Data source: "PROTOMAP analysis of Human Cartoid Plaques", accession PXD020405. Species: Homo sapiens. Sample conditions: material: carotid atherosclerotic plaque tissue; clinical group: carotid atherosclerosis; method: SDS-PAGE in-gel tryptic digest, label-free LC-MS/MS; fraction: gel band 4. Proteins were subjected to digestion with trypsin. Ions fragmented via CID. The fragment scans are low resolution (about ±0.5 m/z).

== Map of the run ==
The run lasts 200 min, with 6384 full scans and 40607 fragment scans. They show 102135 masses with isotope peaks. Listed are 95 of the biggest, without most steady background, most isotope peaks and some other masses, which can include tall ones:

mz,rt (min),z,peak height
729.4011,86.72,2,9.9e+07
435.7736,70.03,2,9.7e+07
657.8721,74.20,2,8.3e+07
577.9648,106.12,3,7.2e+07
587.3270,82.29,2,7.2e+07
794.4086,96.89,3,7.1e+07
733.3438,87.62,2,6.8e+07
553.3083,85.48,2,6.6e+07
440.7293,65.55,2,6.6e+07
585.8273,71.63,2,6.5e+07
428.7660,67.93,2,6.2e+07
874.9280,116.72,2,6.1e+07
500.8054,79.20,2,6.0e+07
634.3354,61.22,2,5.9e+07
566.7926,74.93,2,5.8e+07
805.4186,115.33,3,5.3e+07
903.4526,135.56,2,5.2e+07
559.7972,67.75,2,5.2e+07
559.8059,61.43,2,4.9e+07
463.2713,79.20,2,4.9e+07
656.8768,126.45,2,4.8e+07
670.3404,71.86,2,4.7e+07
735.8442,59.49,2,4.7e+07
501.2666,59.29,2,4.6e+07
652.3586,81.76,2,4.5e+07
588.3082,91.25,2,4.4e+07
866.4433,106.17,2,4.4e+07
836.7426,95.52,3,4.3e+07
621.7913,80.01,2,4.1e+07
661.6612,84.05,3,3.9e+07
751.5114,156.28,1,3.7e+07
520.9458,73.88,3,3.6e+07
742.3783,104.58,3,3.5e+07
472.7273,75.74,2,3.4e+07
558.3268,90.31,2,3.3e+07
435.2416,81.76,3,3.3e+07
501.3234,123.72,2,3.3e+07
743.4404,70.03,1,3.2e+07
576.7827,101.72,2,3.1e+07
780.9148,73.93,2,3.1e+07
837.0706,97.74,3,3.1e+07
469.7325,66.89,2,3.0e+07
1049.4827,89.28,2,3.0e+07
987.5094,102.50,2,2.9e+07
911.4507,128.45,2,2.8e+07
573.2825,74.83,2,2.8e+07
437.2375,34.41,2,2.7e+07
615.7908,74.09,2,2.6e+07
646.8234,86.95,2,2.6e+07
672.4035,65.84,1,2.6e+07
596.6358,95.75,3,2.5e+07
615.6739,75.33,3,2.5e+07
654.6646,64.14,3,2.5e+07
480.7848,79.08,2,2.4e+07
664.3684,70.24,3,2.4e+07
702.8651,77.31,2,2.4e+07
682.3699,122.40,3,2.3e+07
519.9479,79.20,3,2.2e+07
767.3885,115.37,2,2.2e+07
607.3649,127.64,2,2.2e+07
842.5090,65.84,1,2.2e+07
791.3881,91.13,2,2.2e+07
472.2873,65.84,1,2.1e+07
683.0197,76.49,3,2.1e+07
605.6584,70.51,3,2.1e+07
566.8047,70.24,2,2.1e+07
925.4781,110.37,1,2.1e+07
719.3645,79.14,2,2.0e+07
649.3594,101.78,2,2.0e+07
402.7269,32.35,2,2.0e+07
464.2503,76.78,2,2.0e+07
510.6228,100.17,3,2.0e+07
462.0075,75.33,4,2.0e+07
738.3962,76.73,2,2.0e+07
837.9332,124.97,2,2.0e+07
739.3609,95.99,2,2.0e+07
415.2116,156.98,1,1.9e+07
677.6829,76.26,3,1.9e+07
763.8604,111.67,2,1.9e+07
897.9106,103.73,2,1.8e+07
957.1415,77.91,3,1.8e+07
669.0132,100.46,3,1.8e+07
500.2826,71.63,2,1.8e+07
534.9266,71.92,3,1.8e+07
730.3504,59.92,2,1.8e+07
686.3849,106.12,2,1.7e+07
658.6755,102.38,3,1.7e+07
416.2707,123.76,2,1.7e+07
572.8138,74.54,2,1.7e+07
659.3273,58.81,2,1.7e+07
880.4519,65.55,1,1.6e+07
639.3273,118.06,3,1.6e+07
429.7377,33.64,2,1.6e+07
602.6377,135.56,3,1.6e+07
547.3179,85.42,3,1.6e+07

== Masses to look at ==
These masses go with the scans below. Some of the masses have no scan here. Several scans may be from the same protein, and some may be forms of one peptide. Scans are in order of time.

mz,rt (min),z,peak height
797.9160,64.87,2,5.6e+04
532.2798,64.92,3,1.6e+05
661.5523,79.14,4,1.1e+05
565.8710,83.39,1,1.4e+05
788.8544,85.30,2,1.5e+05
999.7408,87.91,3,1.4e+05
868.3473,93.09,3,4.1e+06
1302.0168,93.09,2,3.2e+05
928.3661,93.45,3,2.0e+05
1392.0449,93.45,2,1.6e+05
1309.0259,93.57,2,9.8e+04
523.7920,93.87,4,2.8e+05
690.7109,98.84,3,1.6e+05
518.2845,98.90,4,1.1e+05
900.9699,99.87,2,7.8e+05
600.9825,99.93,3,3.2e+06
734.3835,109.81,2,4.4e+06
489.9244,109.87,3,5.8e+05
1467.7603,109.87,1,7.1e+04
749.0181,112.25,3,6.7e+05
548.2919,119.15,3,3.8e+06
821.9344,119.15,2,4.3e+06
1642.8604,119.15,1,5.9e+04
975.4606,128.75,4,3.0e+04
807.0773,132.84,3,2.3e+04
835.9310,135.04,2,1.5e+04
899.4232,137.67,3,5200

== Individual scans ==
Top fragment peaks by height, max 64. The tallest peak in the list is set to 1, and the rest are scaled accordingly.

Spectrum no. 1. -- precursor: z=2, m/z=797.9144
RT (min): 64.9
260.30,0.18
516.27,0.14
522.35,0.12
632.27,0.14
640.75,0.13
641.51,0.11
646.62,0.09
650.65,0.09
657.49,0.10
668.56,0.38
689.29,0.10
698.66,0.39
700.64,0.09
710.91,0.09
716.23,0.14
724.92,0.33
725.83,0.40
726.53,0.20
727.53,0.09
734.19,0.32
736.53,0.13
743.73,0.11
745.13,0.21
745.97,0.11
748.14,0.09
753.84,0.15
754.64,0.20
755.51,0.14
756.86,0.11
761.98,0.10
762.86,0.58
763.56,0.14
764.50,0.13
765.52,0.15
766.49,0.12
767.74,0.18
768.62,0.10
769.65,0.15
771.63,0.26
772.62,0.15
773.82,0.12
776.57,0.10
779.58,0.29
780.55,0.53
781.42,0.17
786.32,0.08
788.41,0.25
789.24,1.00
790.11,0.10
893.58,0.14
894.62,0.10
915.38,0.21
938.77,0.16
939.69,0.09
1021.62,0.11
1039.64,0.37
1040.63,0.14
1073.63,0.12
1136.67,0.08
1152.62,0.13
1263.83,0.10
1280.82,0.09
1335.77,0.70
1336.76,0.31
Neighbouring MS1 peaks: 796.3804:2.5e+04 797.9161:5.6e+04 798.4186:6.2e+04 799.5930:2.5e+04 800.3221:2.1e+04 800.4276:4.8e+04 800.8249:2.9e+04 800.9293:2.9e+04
Likeliest peptide: AKDQLTC(pam)NKFDLK (high, 90%)
Annotated peaks: 789.24 (prec-H2O++), 1335.77 (b11), 762.86 (y12++), 698.66 (y11++), 668.56 (b11++), 1039.64 (y8), 724.92 (b12++), 1336.76 (b11 isotope), 260.30 (y2), 938.77 (y7), 1040.63 (y8 isotope), 1152.62 (y9), 522.35 (y4), 1073.63 (b9), 1021.62 (y8-H2O), 1263.83 (y10-NH3), 657.49 (b6), 650.65 (y5), 939.69 (y7 isotope), 1280.82 (y10)

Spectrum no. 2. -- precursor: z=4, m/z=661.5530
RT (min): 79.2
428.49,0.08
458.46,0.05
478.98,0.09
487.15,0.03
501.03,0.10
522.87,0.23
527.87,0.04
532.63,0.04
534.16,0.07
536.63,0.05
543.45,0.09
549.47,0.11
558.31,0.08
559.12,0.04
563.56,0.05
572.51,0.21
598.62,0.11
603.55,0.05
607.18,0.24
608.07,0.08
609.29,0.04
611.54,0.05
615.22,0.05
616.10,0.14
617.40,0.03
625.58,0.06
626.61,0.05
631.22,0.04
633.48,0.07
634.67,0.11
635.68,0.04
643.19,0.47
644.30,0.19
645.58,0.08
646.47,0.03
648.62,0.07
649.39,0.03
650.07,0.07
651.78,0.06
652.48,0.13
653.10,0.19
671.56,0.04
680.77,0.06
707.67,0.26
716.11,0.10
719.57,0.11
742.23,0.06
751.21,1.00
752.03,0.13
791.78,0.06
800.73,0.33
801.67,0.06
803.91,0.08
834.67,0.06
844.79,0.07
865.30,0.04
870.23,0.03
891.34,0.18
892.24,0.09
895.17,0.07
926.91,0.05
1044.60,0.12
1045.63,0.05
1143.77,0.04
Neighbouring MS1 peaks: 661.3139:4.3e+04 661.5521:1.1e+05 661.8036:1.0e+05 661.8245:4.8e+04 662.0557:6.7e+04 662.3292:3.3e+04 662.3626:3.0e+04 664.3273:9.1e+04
Likeliest peptide: AAARGEDEDEVSEAQETPDHAIFR (very high, 99%)
Annotated peaks: 751.21 (y13++), 643.19 (y11++ or y5), 800.73 (y14++), 522.87 (b10++), 572.51 (b11++), 616.10 (b12++), 1044.60 (b10 or y18++), 716.11 (b14++), 478.98 (y8++), 543.45 (y9++), 895.17 (b17++), 1143.77 (b11)

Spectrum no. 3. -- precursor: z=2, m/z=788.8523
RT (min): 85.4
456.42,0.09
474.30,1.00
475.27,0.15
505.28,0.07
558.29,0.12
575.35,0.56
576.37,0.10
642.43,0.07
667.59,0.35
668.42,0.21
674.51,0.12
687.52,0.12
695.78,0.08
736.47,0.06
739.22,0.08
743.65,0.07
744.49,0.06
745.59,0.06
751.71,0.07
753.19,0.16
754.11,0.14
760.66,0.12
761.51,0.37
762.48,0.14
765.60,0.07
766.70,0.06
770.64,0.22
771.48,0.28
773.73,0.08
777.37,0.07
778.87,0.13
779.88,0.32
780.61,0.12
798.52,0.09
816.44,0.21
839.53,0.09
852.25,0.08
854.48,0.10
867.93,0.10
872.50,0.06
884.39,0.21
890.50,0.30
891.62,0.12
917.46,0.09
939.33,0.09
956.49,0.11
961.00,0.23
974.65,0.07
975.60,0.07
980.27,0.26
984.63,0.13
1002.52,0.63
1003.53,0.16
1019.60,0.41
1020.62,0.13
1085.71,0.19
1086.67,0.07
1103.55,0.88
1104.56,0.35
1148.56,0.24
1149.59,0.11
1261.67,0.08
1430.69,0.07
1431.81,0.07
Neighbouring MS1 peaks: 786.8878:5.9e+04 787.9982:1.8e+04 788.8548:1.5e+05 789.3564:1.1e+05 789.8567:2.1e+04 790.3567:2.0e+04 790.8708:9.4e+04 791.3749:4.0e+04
Likeliest peptide: GEELEEEWTPTEK (very high, 99%)
Annotated peaks: 474.30 (y4), 1103.55 (b9), 1002.52 (b8), 575.35 (y5), 1019.60 (y8), 761.51 (y6), 1104.56 (b9 isotope), 779.88 (prec-H2O++), 890.50 (y7), 1148.56 (y9), 816.44 (b7), 1003.53 (b8 isotope), 475.27 (y4 isotope), 762.48 (y6 isotope), 1020.62 (y8 isotope), 760.66 (y12++), 558.29 (b5), 891.62 (y7 isotope), 1149.59 (y9 isotope), 576.37 (y5 isotope), 456.42 (y4-H2O), 1261.67 (y10), 1430.69 (b12), 1431.81 (b12 isotope), 872.50 (y7-H2O)

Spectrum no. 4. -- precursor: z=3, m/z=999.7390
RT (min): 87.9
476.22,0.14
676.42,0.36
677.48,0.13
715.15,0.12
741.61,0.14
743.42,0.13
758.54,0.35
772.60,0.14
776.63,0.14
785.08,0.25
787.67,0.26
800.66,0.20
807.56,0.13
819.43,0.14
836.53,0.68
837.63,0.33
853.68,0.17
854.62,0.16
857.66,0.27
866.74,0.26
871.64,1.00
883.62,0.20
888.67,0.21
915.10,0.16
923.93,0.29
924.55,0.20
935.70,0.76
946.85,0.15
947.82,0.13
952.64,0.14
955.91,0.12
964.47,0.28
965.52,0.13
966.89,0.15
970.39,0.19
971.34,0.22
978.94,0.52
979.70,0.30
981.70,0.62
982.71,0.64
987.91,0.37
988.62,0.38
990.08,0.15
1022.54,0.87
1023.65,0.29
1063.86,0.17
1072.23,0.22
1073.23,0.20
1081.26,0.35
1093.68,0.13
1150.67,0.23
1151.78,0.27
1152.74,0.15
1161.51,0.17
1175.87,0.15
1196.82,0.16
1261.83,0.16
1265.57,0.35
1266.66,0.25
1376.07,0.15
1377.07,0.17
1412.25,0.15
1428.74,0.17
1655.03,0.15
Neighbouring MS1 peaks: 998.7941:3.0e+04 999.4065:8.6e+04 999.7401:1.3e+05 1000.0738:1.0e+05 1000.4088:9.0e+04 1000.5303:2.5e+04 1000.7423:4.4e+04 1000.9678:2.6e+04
Likeliest peptide: GRLN(deam)M(ox)QTGATEDDYYDGAWC(cam)AEDDAR (low, 45%) / GRLNM(ox)QTGATEDDYYDGAWC(cam)AEDDAR with an M+1 precursor (very low, 25%) / GRLNM(ox)Q(deam)TGATEDDYYDGAWC(cam)AEDDAR (very low, 15%)
Annotated peaks for the leading candidate: 1022.54 (y8), 836.53 (y7), 988.62 (b18++), 676.42 (y6), 1265.57 (y11), 837.63 (y7 isotope), 1023.65 (y8 isotope), 1266.66 (y11 isotope), 1150.67 (y10), 924.55 (b16++), 1161.51 (b20++), 1428.74 (y12), 1261.83 (b22++), 1412.25 (b25++), 776.63 (b14-H2O++), 819.43 (y7-NH3), 476.22 (y4), 1093.68 (y9), 677.48 (y6 isotope), 715.15 (y12++)

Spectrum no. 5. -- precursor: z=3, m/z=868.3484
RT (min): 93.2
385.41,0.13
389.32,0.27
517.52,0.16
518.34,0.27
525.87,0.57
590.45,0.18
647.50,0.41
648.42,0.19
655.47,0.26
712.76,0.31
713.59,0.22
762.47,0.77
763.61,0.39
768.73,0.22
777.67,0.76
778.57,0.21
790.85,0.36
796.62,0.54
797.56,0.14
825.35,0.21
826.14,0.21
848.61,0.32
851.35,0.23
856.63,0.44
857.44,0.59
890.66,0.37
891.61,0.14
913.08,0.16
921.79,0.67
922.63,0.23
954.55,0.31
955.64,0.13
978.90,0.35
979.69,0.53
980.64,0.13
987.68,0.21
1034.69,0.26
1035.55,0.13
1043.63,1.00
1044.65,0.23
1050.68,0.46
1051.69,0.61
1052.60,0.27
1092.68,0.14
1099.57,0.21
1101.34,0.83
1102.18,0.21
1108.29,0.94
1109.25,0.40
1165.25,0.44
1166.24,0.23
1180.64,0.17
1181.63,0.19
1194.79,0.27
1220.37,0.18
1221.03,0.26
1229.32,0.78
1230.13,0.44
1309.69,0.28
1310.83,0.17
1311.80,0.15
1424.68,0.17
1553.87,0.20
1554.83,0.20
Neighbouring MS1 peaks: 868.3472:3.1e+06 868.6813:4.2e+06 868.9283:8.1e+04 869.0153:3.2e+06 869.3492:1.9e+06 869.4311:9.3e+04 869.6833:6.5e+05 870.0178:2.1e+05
Likeliest peptide: DTWVEHWPEEDEC(cam)QDEENQK (very high, 99%)
Annotated peaks: 1043.63 (b16++), 1108.29 (b17++), 1101.34 (y17++), 1229.32 (b19++), 762.47 (y6), 777.67 (b12++), 921.79 (b14++), 1051.69 (b8 or y16++), 857.44 (b13++), 525.87 (y8++), 796.62 (y18+++), 1050.68 (y8), 1165.25 (b18++), 647.50 (y5), 763.61 (y6 isotope), 890.66 (y7), 978.90 (b15++), 848.61 (b13-H2O++), 712.76 (y11++ or b11++), 954.55 (b7), 1309.69 (b10), 389.32 (y3), 518.34 (y4), 655.47 (b10++), 1034.69 (b16-H2O++), 825.35 (y13++), 1554.83 (b12 isotope), 1553.87 (b12), 648.42 (y5 isotope), 590.45 (y9++), 1220.37 (b19-H2O++), 1424.68 (b11), 1180.64 (b9), 1310.83 (b10 isotope), 891.61 (y7 isotope), 955.64 (b7 isotope)

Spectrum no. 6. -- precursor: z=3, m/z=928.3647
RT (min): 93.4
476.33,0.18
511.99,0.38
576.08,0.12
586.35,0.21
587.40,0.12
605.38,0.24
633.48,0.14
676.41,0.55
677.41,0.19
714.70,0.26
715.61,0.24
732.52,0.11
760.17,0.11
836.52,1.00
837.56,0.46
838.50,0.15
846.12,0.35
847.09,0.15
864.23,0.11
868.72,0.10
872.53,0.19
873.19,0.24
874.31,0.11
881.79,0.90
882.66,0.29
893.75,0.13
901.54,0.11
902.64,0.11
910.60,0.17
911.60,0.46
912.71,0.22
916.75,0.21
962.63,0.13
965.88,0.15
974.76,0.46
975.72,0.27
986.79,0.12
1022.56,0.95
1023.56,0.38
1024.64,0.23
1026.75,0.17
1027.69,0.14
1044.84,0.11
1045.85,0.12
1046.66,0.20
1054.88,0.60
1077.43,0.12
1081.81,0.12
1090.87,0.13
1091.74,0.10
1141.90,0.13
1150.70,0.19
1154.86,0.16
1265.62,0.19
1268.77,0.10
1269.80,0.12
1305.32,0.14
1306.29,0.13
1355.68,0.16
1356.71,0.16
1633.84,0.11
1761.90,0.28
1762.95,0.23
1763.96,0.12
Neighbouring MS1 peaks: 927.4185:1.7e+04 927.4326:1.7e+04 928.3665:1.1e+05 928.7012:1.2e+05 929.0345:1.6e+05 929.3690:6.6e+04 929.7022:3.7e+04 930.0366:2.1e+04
Likeliest peptide: LNM(ox)QTGATEDDYYDGAWC(cam)AEDDAR (very high, 99%)
Annotated peaks: 836.52 (y7), 1022.56 (y8), 881.79 (b16++), 1054.88 (b18++), 676.41 (y6), 911.60 (y15++), 837.56 (y7 isotope), 974.76 (b17++), 1023.56 (y8 isotope), 511.99 (y8++), 846.12 (b15++), 1761.90 (b16), 605.38 (y5), 1762.95 (b16 isotope), 586.35 (b5-H2O), 1265.62 (y11), 872.53 (b16-H2O++), 677.41 (y6 isotope), 1150.70 (y10), 476.33 (y4), 1026.75 (y17++), 1356.71 (b12 isotope), 1355.68 (b12), 1154.86 (b20++), 1305.32 (b23++), 633.48 (y11++ or a6), 962.63 (b9), 1090.87 (y19++), 576.08 (y10++), 1077.43 (b10), 1269.80 (b22++ or y22-H2O++), 1633.84 (b14), 760.17 (b13++), 732.52 (b7)

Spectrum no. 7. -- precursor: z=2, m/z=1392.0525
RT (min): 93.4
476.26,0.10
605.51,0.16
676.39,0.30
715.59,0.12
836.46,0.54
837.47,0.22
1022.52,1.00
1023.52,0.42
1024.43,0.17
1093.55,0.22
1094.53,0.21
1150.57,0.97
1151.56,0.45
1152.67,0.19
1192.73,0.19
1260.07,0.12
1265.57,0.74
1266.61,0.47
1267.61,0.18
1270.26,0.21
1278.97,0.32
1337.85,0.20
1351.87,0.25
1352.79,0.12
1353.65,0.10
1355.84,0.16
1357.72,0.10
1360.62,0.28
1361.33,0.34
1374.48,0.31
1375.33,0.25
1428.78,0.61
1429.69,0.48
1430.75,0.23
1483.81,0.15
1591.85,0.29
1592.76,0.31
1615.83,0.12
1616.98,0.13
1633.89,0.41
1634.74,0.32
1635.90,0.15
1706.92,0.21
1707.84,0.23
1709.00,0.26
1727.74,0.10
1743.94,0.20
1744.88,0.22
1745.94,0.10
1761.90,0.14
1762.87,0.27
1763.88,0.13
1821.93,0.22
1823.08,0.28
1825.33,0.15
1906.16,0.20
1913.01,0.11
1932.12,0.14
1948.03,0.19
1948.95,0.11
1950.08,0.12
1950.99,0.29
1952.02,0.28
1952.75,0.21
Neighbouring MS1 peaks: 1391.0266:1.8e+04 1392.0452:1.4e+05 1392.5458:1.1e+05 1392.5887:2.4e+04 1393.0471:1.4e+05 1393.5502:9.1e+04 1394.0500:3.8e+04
Same neutral mass as scan 6, in a different charge state and at about the same time. Shared peaks include that scan's b16, y4, y5, y6, y7, y8, y10 and y11.
Likeliest peptide: LNM(ox)QTGATEDDYYDGAWC(cam)AEDDAR (very high, 99%)
Annotated peaks: 1022.52 (y8), 1150.57 (y10), 1265.57 (y11), 1428.78 (y12), 836.46 (y7), 1429.69 (y12 isotope), 1266.61 (y11 isotope), 1151.56 (y10 isotope), 1023.52 (y8 isotope), 1633.89 (b14), 1634.74 (b14 isotope), 1278.97 (y22++), 1592.76 (y13 isotope), 676.39 (y6), 1591.85 (y13), 1823.08 (y15 isotope), 1821.93 (y15), 837.47 (y7 isotope), 1093.55 (y9), 1192.73 (b11), 1948.03 (b17), 605.51 (y5), 1761.90 (b16), 1616.98 (b14-H2O isotope), 1615.83 (b14-H2O), 1948.95 (b17 isotope), 476.26 (y4)

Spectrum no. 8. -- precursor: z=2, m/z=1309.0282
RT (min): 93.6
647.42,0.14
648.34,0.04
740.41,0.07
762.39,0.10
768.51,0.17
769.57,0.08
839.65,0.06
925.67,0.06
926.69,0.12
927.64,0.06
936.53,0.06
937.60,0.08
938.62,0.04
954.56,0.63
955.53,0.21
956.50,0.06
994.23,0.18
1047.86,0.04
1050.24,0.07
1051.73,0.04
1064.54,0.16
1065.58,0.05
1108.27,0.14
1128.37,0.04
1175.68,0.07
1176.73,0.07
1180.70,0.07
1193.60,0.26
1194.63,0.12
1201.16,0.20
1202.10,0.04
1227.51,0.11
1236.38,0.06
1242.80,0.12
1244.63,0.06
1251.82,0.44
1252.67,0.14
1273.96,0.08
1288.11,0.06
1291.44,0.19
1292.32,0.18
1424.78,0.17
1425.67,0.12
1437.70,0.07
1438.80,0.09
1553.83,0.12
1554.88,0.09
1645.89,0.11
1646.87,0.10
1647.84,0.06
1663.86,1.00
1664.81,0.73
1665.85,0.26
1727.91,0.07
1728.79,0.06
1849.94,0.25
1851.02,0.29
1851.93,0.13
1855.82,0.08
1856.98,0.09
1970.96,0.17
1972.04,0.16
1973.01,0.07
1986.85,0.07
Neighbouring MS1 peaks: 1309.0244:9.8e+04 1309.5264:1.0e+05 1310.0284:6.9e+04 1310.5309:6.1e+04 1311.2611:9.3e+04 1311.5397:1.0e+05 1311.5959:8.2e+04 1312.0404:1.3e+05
Compared with scan 5, the neutral mass is about 14.02 Da heavier. The peaks in common include that scan's b7, b9, b11, b12, y5 and y6. Moved by the same mass, divided by the ion's charge: scan 5's y8 to 1064.54, y17++ to 1108.27.
Likeliest peptide: DTWVEHWPEEDEC(pam)QDEENQK (high, 90%)
Annotated peaks: 1663.86 (y13), 1664.81 (y13 isotope), 954.56 (b7), 1251.82 (y19++), 1851.02 (y14 isotope), 1193.60 (y9), 1849.94 (y14), 955.53 (b7 isotope), 1201.16 (y18++), 994.23 (y15++), 1970.96 (b15), 768.51 (b6), 1424.78 (b11), 1064.54 (y8), 1972.04 (b15 isotope), 1108.27 (y17++), 647.42 (y5), 1553.83 (b12), 1194.63 (y9 isotope), 1425.67 (b11 isotope), 1242.80 (y19-H2O++), 1645.89 (y13-H2O), 1646.87 (y13-H2O isotope), 762.39 (y6), 1554.88 (b12 isotope), 1856.98 (b14 isotope), 1855.82 (b14), 769.57 (b6 isotope), 937.60 (b7-NH3), 1180.70 (b9), 1176.73 (y9-NH3), 1175.68 (y9-H2O), 740.41 (a6), 1437.70 (y11), 1986.85 (y15), 1727.91 (b13), 1728.79 (b13 isotope), 936.53 (b7-H2O), 925.67 (y14++), 1065.58 (y8 isotope), 1051.73 (b8), 648.34 (y5 isotope), 938.62 (b7-NH3 isotope)

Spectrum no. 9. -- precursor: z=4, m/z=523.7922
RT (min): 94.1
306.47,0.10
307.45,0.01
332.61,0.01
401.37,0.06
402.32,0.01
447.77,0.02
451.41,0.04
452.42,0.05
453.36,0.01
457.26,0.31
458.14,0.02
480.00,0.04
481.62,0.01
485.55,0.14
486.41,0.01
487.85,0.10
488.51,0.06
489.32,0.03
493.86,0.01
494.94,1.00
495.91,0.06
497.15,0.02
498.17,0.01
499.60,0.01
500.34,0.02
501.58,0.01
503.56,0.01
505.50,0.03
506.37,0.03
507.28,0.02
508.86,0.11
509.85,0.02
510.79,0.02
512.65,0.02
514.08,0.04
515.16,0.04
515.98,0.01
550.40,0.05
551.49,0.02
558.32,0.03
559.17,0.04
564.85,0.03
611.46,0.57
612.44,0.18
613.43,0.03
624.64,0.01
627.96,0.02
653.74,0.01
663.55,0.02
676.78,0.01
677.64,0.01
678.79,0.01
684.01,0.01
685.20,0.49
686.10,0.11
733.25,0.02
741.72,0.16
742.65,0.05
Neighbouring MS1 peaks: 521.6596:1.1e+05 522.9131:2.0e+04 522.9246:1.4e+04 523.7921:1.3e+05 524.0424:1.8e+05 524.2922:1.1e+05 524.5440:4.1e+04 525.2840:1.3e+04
Likeliest peptide: KWVPYRVPNNNLPIPER (moderate, 80%)
Annotated peaks: 494.94 (b12+++), 611.46 (y5), 685.20 (b11++), 457.26 (b11+++), 612.44 (y5 isotope), 741.72 (b12++), 306.47 (y5++), 401.37 (y3), 514.08 (b8++), 402.32 (y3 isotope)

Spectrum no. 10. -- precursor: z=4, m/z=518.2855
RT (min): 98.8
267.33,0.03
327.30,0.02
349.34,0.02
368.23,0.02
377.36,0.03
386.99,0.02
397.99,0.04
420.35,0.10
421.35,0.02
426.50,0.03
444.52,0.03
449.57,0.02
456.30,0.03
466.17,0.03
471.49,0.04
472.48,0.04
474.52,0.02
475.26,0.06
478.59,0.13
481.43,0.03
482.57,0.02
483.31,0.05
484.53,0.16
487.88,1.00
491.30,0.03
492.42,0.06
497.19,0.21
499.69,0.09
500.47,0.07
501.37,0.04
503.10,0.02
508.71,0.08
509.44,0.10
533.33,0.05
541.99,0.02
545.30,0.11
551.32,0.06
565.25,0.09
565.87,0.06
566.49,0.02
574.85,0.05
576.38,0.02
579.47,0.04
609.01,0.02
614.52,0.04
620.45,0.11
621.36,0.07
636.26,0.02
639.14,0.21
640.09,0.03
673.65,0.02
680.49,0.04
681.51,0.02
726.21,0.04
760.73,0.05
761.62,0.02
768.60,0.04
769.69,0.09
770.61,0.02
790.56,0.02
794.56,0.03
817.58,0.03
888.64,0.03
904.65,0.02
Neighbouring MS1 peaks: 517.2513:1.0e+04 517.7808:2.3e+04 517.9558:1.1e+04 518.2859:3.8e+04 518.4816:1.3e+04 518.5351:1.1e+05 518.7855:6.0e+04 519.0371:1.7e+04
Likeliest peptide: VRVELLHNPAFC(pam)SLATTK (high, 90%)
Annotated peaks: 639.14 (b11++), 484.53 (b4 or b12+++), 620.45 (y6), 420.35 (y4), 565.25 (b10++), 769.69 (b13++), 533.33 (y5), 579.47 (b5-H2O), 794.56 (y7), 421.35 (y4 isotope)

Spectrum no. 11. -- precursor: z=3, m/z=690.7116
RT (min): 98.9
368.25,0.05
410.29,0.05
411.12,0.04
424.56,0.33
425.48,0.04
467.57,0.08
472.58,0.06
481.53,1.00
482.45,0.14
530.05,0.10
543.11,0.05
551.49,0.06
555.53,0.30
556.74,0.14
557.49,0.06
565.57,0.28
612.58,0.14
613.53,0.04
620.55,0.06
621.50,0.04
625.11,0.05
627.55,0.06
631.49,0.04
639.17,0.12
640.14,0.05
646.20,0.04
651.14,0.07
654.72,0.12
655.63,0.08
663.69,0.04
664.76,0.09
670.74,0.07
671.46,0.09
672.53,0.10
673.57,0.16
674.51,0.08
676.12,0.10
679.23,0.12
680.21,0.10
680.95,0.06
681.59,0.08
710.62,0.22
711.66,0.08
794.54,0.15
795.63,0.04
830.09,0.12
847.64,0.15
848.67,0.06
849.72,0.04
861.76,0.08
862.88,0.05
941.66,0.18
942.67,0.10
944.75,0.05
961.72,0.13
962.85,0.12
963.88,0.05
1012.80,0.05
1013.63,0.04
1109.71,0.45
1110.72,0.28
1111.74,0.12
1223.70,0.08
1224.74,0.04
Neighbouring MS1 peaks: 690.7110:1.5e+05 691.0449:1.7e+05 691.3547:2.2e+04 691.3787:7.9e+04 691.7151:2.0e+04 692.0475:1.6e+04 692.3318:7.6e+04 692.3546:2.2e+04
The same neutral mass as scan 10, in a different charge state and at about the same time. Recurring here: that scan's b10++, b11++, y6 and y7.
Likeliest peptide: VRVELLHNPAFC(pam)SLATTK (high, 85%)
Annotated peaks: 481.53 (b8++), 1109.71 (y10), 424.56 (b7++), 555.53 (y10++), 1110.72 (y10 isotope), 565.57 (b10++), 710.62 (b6), 941.66 (y8), 794.54 (y7), 847.64 (b7), 612.58 (y11++), 961.72 (b8), 639.17 (b11++), 530.05 (b9++ or y14+++), 942.67 (y8 isotope), 711.66 (b6 isotope), 861.76 (b15++), 1223.70 (y11), 848.67 (b7 isotope), 680.95 (y12++), 620.55 (y6), 944.75 (b8-NH3), 1224.74 (y11 isotope), 795.63 (y7 isotope)

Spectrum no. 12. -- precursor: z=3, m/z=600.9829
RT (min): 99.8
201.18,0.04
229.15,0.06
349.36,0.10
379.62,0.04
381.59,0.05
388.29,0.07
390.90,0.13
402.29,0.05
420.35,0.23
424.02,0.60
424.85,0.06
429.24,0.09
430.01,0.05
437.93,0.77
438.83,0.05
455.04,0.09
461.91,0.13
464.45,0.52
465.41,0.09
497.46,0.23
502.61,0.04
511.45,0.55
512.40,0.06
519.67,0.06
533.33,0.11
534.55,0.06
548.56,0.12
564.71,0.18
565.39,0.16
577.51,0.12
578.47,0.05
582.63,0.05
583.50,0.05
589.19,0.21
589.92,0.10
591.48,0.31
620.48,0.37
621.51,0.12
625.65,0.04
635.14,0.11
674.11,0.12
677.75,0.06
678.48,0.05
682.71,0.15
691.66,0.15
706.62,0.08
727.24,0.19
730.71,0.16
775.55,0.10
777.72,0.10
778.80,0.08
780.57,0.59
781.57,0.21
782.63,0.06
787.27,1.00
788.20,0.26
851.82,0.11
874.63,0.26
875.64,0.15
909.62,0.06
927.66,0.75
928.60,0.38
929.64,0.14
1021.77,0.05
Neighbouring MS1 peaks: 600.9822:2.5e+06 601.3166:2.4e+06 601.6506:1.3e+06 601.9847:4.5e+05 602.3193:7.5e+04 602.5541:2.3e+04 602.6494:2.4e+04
Against scan 10, the neutral mass is about 269.19 Da lighter. The peaks in common include that scan's y4, y5 and y6. Moved by the same mass, divided by the ion's charge: that scan's b13++ to 635.14 (b11++ here).
Likeliest peptide: VELLHNPAFC(cam)SLATTK (very high, 99%)
Annotated peaks: 787.27 (y14++), 437.93 (b8++), 927.66 (y8), 780.57 (y7), 511.45 (b9++), 464.45 (y8++), 928.60 (y8 isotope), 620.48 (y6), 591.48 (b10++), 874.63 (b8), 420.35 (y4), 781.57 (y7 isotope), 727.24 (b13++), 730.71 (y13++), 682.71 (b12-H2O++), 875.64 (b8 isotope), 691.66 (b12++), 390.90 (y7++), 674.11 (y12++), 548.56 (y10++), 621.51 (y6 isotope), 851.82 (y15++), 533.33 (y5), 635.14 (b11++), 777.72 (b14++), 775.55 (a7), 349.36 (y3), 706.62 (b6), 909.62 (y8-H2O), 229.15 (b2), 1021.77 (b9), 678.48 (a6), 201.18 (a2)

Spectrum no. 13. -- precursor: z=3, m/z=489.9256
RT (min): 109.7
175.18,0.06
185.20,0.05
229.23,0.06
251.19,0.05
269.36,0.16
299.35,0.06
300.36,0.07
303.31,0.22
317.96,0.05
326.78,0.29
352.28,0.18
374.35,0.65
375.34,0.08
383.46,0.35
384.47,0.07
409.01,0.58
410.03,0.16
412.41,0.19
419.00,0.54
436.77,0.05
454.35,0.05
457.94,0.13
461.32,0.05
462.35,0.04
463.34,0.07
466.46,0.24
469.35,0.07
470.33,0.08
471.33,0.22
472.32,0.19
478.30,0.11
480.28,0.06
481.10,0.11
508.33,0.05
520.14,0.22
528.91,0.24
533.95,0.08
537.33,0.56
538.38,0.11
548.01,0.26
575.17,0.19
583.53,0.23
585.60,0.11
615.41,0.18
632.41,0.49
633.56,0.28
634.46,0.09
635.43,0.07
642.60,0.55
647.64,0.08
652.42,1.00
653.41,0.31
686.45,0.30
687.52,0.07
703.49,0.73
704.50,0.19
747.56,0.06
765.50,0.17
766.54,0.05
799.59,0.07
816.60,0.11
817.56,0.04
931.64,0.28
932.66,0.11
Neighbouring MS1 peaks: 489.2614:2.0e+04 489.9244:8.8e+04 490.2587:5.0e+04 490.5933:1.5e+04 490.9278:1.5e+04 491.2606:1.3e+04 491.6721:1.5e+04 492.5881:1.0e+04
Likeliest peptide: ALNLGYALDYAQR (very high, 99%)
Annotated peaks: 652.42 (y5), 703.49 (b7), 374.35 (y3), 409.01 (b8++), 537.33 (y4), 642.60 (y11++), 419.00 (y7++), 632.41 (b6), 383.46 (y6++), 653.41 (y5 isotope), 686.45 (b7-NH3), 326.78 (y5++), 931.64 (b9), 548.01 (b10++), 466.46 (b9++), 528.91 (y9++), 583.53 (b11++), 303.31 (y2), 704.50 (b7 isotope), 412.41 (b4), 615.41 (b6-NH3), 352.28 (b7++), 765.50 (y6), 269.36 (y4++), 538.38 (y4 isotope), 932.66 (b9 isotope), 816.60 (b8), 585.60 (y10++), 647.64 (b12++), 375.34 (y3 isotope), 687.52 (b7-NH3 isotope), 469.35 (b5), 799.59 (b8-NH3), 175.18 (y1), 299.35 (b3), 766.54 (y6 isotope), 185.20 (b2), 817.56 (b8 isotope)

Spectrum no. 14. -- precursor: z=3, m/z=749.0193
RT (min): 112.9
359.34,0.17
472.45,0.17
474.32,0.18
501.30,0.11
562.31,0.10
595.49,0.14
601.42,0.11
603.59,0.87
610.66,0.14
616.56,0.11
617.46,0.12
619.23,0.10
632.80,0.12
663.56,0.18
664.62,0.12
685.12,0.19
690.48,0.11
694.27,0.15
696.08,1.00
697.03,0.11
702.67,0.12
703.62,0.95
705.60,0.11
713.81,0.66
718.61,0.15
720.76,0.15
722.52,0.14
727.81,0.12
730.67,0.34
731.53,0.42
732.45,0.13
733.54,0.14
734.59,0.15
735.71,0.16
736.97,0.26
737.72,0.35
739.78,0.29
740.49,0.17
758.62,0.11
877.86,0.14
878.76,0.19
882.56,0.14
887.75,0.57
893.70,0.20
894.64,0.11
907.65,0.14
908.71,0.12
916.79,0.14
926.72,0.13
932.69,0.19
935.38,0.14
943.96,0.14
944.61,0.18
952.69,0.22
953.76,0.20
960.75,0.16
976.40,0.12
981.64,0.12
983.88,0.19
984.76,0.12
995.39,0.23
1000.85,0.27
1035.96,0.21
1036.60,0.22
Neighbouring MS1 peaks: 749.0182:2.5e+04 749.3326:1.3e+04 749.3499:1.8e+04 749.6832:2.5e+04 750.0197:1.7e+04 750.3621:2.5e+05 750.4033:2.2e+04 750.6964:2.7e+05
Likeliest peptide: TC(pam)NVDYDIGATQC(cam)NFILAR (very low, 35%)
Annotated peaks: 887.75 (b15++), 1000.85 (b17++), 995.39 (b8), 1035.96 (b18++), 893.70 (y7), 359.34 (y3), 472.45 (y4), 943.96 (b16++), 733.54 (y6), 894.64 (y7 isotope), 601.42 (y5-H2O)

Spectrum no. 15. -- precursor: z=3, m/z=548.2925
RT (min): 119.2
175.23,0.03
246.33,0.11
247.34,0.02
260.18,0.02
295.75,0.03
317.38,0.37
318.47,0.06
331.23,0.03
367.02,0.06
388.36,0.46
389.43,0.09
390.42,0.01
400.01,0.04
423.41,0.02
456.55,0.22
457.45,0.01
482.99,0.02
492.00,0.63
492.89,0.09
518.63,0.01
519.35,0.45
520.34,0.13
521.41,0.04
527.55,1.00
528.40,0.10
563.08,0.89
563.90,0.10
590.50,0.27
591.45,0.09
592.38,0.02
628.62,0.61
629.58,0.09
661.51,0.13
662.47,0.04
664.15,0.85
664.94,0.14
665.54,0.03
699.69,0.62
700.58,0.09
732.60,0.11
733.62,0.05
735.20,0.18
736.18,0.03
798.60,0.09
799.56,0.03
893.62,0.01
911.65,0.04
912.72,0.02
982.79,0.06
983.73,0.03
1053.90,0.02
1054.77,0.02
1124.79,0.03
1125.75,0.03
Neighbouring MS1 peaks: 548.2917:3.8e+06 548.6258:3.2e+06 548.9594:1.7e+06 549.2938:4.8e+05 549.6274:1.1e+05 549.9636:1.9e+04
Likeliest peptide: TPTQEQLLAAAMAAAR (very high, 99%)
Annotated peaks: 527.55 (b10++), 563.08 (b11++), 664.15 (b13++), 492.00 (b9++), 699.69 (b14++), 628.62 (b12++), 388.36 (y4), 519.35 (y5), 317.38 (y3), 590.50 (y6), 456.55 (b8++), 735.20 (b15++), 661.51 (y7), 520.34 (y5 isotope), 246.33 (y2), 732.60 (y8), 798.60 (b7), 389.43 (y4 isotope), 591.45 (y6 isotope), 982.79 (b9), 367.02 (y8++), 733.62 (y8 isotope), 662.47 (y7 isotope), 400.01 (b7++), 911.65 (b8), 1124.79 (b11), 983.73 (b9 isotope), 799.56 (b7 isotope), 175.23 (y1), 295.75 (y6++), 912.72 (b8 isotope)

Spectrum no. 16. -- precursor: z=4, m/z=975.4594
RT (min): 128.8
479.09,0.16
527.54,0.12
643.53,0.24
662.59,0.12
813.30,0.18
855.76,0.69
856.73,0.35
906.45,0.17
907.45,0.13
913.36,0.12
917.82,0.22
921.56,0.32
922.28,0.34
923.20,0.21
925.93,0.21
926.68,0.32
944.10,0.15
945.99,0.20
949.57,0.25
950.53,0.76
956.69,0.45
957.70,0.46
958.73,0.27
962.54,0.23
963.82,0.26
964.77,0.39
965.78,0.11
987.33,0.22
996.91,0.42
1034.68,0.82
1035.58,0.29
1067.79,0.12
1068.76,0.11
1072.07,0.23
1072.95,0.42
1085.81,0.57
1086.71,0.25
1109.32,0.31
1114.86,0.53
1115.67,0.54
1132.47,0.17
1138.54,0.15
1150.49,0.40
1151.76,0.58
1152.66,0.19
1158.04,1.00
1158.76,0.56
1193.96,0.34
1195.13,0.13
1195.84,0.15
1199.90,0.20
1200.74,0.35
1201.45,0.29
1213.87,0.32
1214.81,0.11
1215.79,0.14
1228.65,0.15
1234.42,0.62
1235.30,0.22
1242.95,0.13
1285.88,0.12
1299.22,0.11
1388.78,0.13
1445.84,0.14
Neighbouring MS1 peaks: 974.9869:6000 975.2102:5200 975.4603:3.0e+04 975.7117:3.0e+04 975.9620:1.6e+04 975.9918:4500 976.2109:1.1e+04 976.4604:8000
Likeliest peptide: TPTQEQLLAAAMAAARGEDEDEVSEAQETPDHAIFR with an M+1 precursor (very low, 20%) / TPTQ(deam)EQLLAAAMAAARGEDEDEVSEAQETPDHAIFR (very low, 20%) / TPTQEQ(deam)LLAAAMAAARGEDEDEVSEAQETPDHAIFR (very low, 15%) / TPTQEQLLAAAMAAAR(cit)GEDEDEVSEAQETPDHAIFR (very low, 10%)
Annotated peaks for the leading candidate: 1158.04 (y32+++), 855.76 (y7), 1085.81 (y9 or b21++), 1114.86 (y31+++), 956.69 (y8), 996.91 (y28+++), 1150.49 (b22++), 964.77 (b9-H2O), 856.73 (y7 isotope), 1213.87 (y10), 1109.32 (y19++), 963.82 (b19++), 949.57 (y26+++), 643.53 (y5), 987.33 (y17++), 1199.90 (b23++), 813.30 (b16++), 906.45 (b18++), 479.09 (y8++), 1195.84 (y10-H2O), 1215.79 (y21++), 1067.79 (y9-H2O), 1214.81 (y10 isotope), 965.78 (b9-H2O isotope)

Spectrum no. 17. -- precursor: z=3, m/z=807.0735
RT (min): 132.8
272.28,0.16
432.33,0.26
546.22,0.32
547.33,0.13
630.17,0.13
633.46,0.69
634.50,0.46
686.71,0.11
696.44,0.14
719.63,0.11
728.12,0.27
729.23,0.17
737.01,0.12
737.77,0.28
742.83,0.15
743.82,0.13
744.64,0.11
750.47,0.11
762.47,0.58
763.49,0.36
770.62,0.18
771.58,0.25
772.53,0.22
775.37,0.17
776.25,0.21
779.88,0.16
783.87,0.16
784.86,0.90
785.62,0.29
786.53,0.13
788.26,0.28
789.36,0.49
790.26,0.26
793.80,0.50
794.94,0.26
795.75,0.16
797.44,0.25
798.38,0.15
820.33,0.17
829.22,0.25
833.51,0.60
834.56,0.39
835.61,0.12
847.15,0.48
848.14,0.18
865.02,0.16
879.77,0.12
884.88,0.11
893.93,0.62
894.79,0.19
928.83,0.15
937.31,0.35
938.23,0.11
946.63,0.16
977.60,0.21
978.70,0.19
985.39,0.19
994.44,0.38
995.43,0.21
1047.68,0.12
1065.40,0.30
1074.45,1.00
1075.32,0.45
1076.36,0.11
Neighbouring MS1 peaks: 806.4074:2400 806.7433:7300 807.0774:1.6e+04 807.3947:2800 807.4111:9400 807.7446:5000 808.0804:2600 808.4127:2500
Likeliest peptide: M(ox)RDVVLSIVN(deam)DLTIAESNC(cam)PR (moderate, 80%)
Annotated peaks: 1074.45 (b19++), 633.46 (y5), 893.93 (b16++), 833.51 (y7), 762.47 (y6), 834.56 (y7 isotope), 994.44 (b18++), 763.49 (y6 isotope), 546.22 (y4), 737.77 (b13++), 432.33 (y3), 272.28 (y2), 946.63 (y8), 547.33 (y4 isotope), 1047.68 (y9)

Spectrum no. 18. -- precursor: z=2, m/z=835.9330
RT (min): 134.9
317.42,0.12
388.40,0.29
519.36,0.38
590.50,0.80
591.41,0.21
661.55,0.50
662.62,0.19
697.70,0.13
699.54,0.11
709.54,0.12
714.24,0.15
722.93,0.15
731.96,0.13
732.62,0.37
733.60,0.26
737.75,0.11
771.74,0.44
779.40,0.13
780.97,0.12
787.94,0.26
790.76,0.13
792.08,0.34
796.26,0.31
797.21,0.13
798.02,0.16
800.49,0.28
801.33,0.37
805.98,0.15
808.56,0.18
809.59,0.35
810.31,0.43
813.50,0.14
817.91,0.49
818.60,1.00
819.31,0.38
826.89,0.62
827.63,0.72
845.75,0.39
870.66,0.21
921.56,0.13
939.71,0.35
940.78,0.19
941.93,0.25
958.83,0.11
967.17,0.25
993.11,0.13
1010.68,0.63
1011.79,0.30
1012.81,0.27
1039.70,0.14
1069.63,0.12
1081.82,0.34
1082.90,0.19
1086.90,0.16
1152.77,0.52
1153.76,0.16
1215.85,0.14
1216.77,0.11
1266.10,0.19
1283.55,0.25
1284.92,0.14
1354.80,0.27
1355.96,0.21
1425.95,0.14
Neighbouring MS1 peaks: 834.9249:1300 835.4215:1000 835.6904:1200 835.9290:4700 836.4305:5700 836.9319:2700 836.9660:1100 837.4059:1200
Compared with scan 15, this peptide measures about 28.00 Da heavier. Recurring here: that scan's y3, y4, y5, y6, y7 and y8. Shifted by that mass: that scan's b8 to 939.71, b9 to 1010.68, b11 to 1152.77.
Likeliest peptide: (fo)-TPTQEQLLAAAMAAAR (high, 90%)
Annotated peaks: 590.50 (y6), 1010.68 (b9), 826.89 (prec-H2O++), 1152.77 (b11), 661.55 (y7), 771.74 (y15++), 845.75 (y9), 519.36 (y5), 732.62 (y8), 809.59 (b7-NH3), 939.71 (b8), 1081.82 (b10), 1011.79 (b9 isotope), 388.40 (y4), 1354.80 (b13), 591.41 (y6 isotope), 1355.96 (b13 isotope), 1082.90 (b10 isotope), 940.78 (b8 isotope), 662.62 (y7 isotope), 808.56 (b7-H2O), 1086.90 (y11), 1153.76 (b11 isotope), 1215.85 (y12), 1425.95 (b14), 921.56 (b8-H2O), 317.42 (y3), 958.83 (y10), 1216.77 (y12 isotope)

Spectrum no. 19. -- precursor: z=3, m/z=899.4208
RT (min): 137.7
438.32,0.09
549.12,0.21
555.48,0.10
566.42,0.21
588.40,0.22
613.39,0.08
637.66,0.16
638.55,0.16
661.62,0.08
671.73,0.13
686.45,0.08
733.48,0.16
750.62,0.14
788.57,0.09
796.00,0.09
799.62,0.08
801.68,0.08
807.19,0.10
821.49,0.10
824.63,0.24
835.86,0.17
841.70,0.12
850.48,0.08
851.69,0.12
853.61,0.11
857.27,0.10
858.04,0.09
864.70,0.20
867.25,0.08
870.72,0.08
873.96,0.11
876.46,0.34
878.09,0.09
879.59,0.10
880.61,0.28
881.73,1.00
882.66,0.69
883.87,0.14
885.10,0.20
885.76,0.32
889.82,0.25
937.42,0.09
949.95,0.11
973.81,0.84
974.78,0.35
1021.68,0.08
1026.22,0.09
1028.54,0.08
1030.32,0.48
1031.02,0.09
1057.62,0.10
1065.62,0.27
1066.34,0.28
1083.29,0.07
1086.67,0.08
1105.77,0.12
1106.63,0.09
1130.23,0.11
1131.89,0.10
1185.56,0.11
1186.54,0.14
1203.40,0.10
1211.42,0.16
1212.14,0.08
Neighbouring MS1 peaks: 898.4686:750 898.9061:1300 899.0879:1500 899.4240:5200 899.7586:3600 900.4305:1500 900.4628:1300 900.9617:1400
Likeliest peptide: YYGGGYGSTQATFM(ox)VFQALAQYQK with an M+1 precursor (low, 45%) / YYGGGYGSTQ(deam)ATFM(ox)VFQALAQYQK (very low, 30%) / YYGGGYGSTQATFM(ox)VFQ(deam)ALAQYQK (very low, 5%)
Annotated peaks for the leading candidate: 973.81 (b18++), 1030.32 (b19++), 1065.62 (b20++), 549.12 (y9++), 566.42 (y4), 637.66 (y5), 1211.42 (b22++), 750.62 (y6), 1105.77 (b11), 1185.56 (y22++), 873.96 (b16++), 821.49 (y7), 438.32 (y3), 1106.63 (b11 isotope), 796.00 (y13++)

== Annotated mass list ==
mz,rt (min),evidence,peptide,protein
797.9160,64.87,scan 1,AKDQLTC(pam)NKFDLK,C3
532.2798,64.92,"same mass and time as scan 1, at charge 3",AKDQLTC(pam)NKFDLK,C3
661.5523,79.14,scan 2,AAARGEDEDEVSEAQETPDHAIFR,AEBP1
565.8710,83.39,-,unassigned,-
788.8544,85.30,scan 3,GEELEEEWTPTEK,AEBP1
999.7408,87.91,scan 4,GRLN(deam)M(ox)QTGATEDDYYDGAWC(cam)AEDDAR (modification uncertain),AEBP1
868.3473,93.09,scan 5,DTWVEHWPEEDEC(cam)QDEENQK,C3
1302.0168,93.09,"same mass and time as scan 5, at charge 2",DTWVEHWPEEDEC(cam)QDEENQK,C3
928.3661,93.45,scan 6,LNM(ox)QTGATEDDYYDGAWC(cam)AEDDAR,AEBP1
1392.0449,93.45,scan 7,LNM(ox)QTGATEDDYYDGAWC(cam)AEDDAR,AEBP1
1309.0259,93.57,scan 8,DTWVEHWPEEDEC(pam)QDEENQK,C3
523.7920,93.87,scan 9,KWVPYRVPNNNLPIPER (uncertain),"AEBP1, if the peptide is right"
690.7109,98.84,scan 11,VRVELLHNPAFC(pam)SLATTK,C3
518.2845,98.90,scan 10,VRVELLHNPAFC(pam)SLATTK,C3
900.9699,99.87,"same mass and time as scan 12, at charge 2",VELLHNPAFC(cam)SLATTK,C3
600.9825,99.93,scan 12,VELLHNPAFC(cam)SLATTK,C3
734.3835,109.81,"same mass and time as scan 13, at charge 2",ALNLGYALDYAQR,COL6A3
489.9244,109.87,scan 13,ALNLGYALDYAQR,COL6A3
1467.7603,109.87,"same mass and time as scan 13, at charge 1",ALNLGYALDYAQR,COL6A3
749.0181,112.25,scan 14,TC(pam)NVDYDIGATQC(cam)NFILAR (only a guess),"AEBP1, if the peptide is right"
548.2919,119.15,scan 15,TPTQEQLLAAAMAAAR,AEBP1
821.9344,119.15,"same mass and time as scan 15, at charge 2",TPTQEQLLAAAMAAAR,AEBP1
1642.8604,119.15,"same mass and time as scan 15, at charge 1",TPTQEQLLAAAMAAAR,AEBP1
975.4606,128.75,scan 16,TPTQEQLLAAAMAAARGEDEDEVSEAQETPDHAIFR with an M+1 precursor (only a guess),"AEBP1, if the peptide is right"
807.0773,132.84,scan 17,M(ox)RDVVLSIVN(deam)DLTIAESNC(cam)PR (uncertain),"COL6A3, if the peptide is right"
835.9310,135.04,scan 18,(fo)-TPTQEQLLAAAMAAAR,AEBP1
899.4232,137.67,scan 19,YYGGGYGSTQATFM(ox)VFQALAQYQK with an M+1 precursor (modification uncertain),C3

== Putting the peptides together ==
- Scans 1, 5, 8, 10, 11, 12 and 19: 5 peptides of Complement C3 (C3, P01024). These scans cover residues 862-879, 1261-1284, 1352-1364 and 1625-1644 of its 1663 residues.
- Scans 2, 3, 4, 6, 7, 15 and 18: 5 peptides of Adipocyte enhancer-binding protein 1 (AEBP1, Q8IUX7). These scans cover residues 370-382, 415-440 and 778-813 of its 1158 residues. Scans 9, 14 and 16 may belong here too.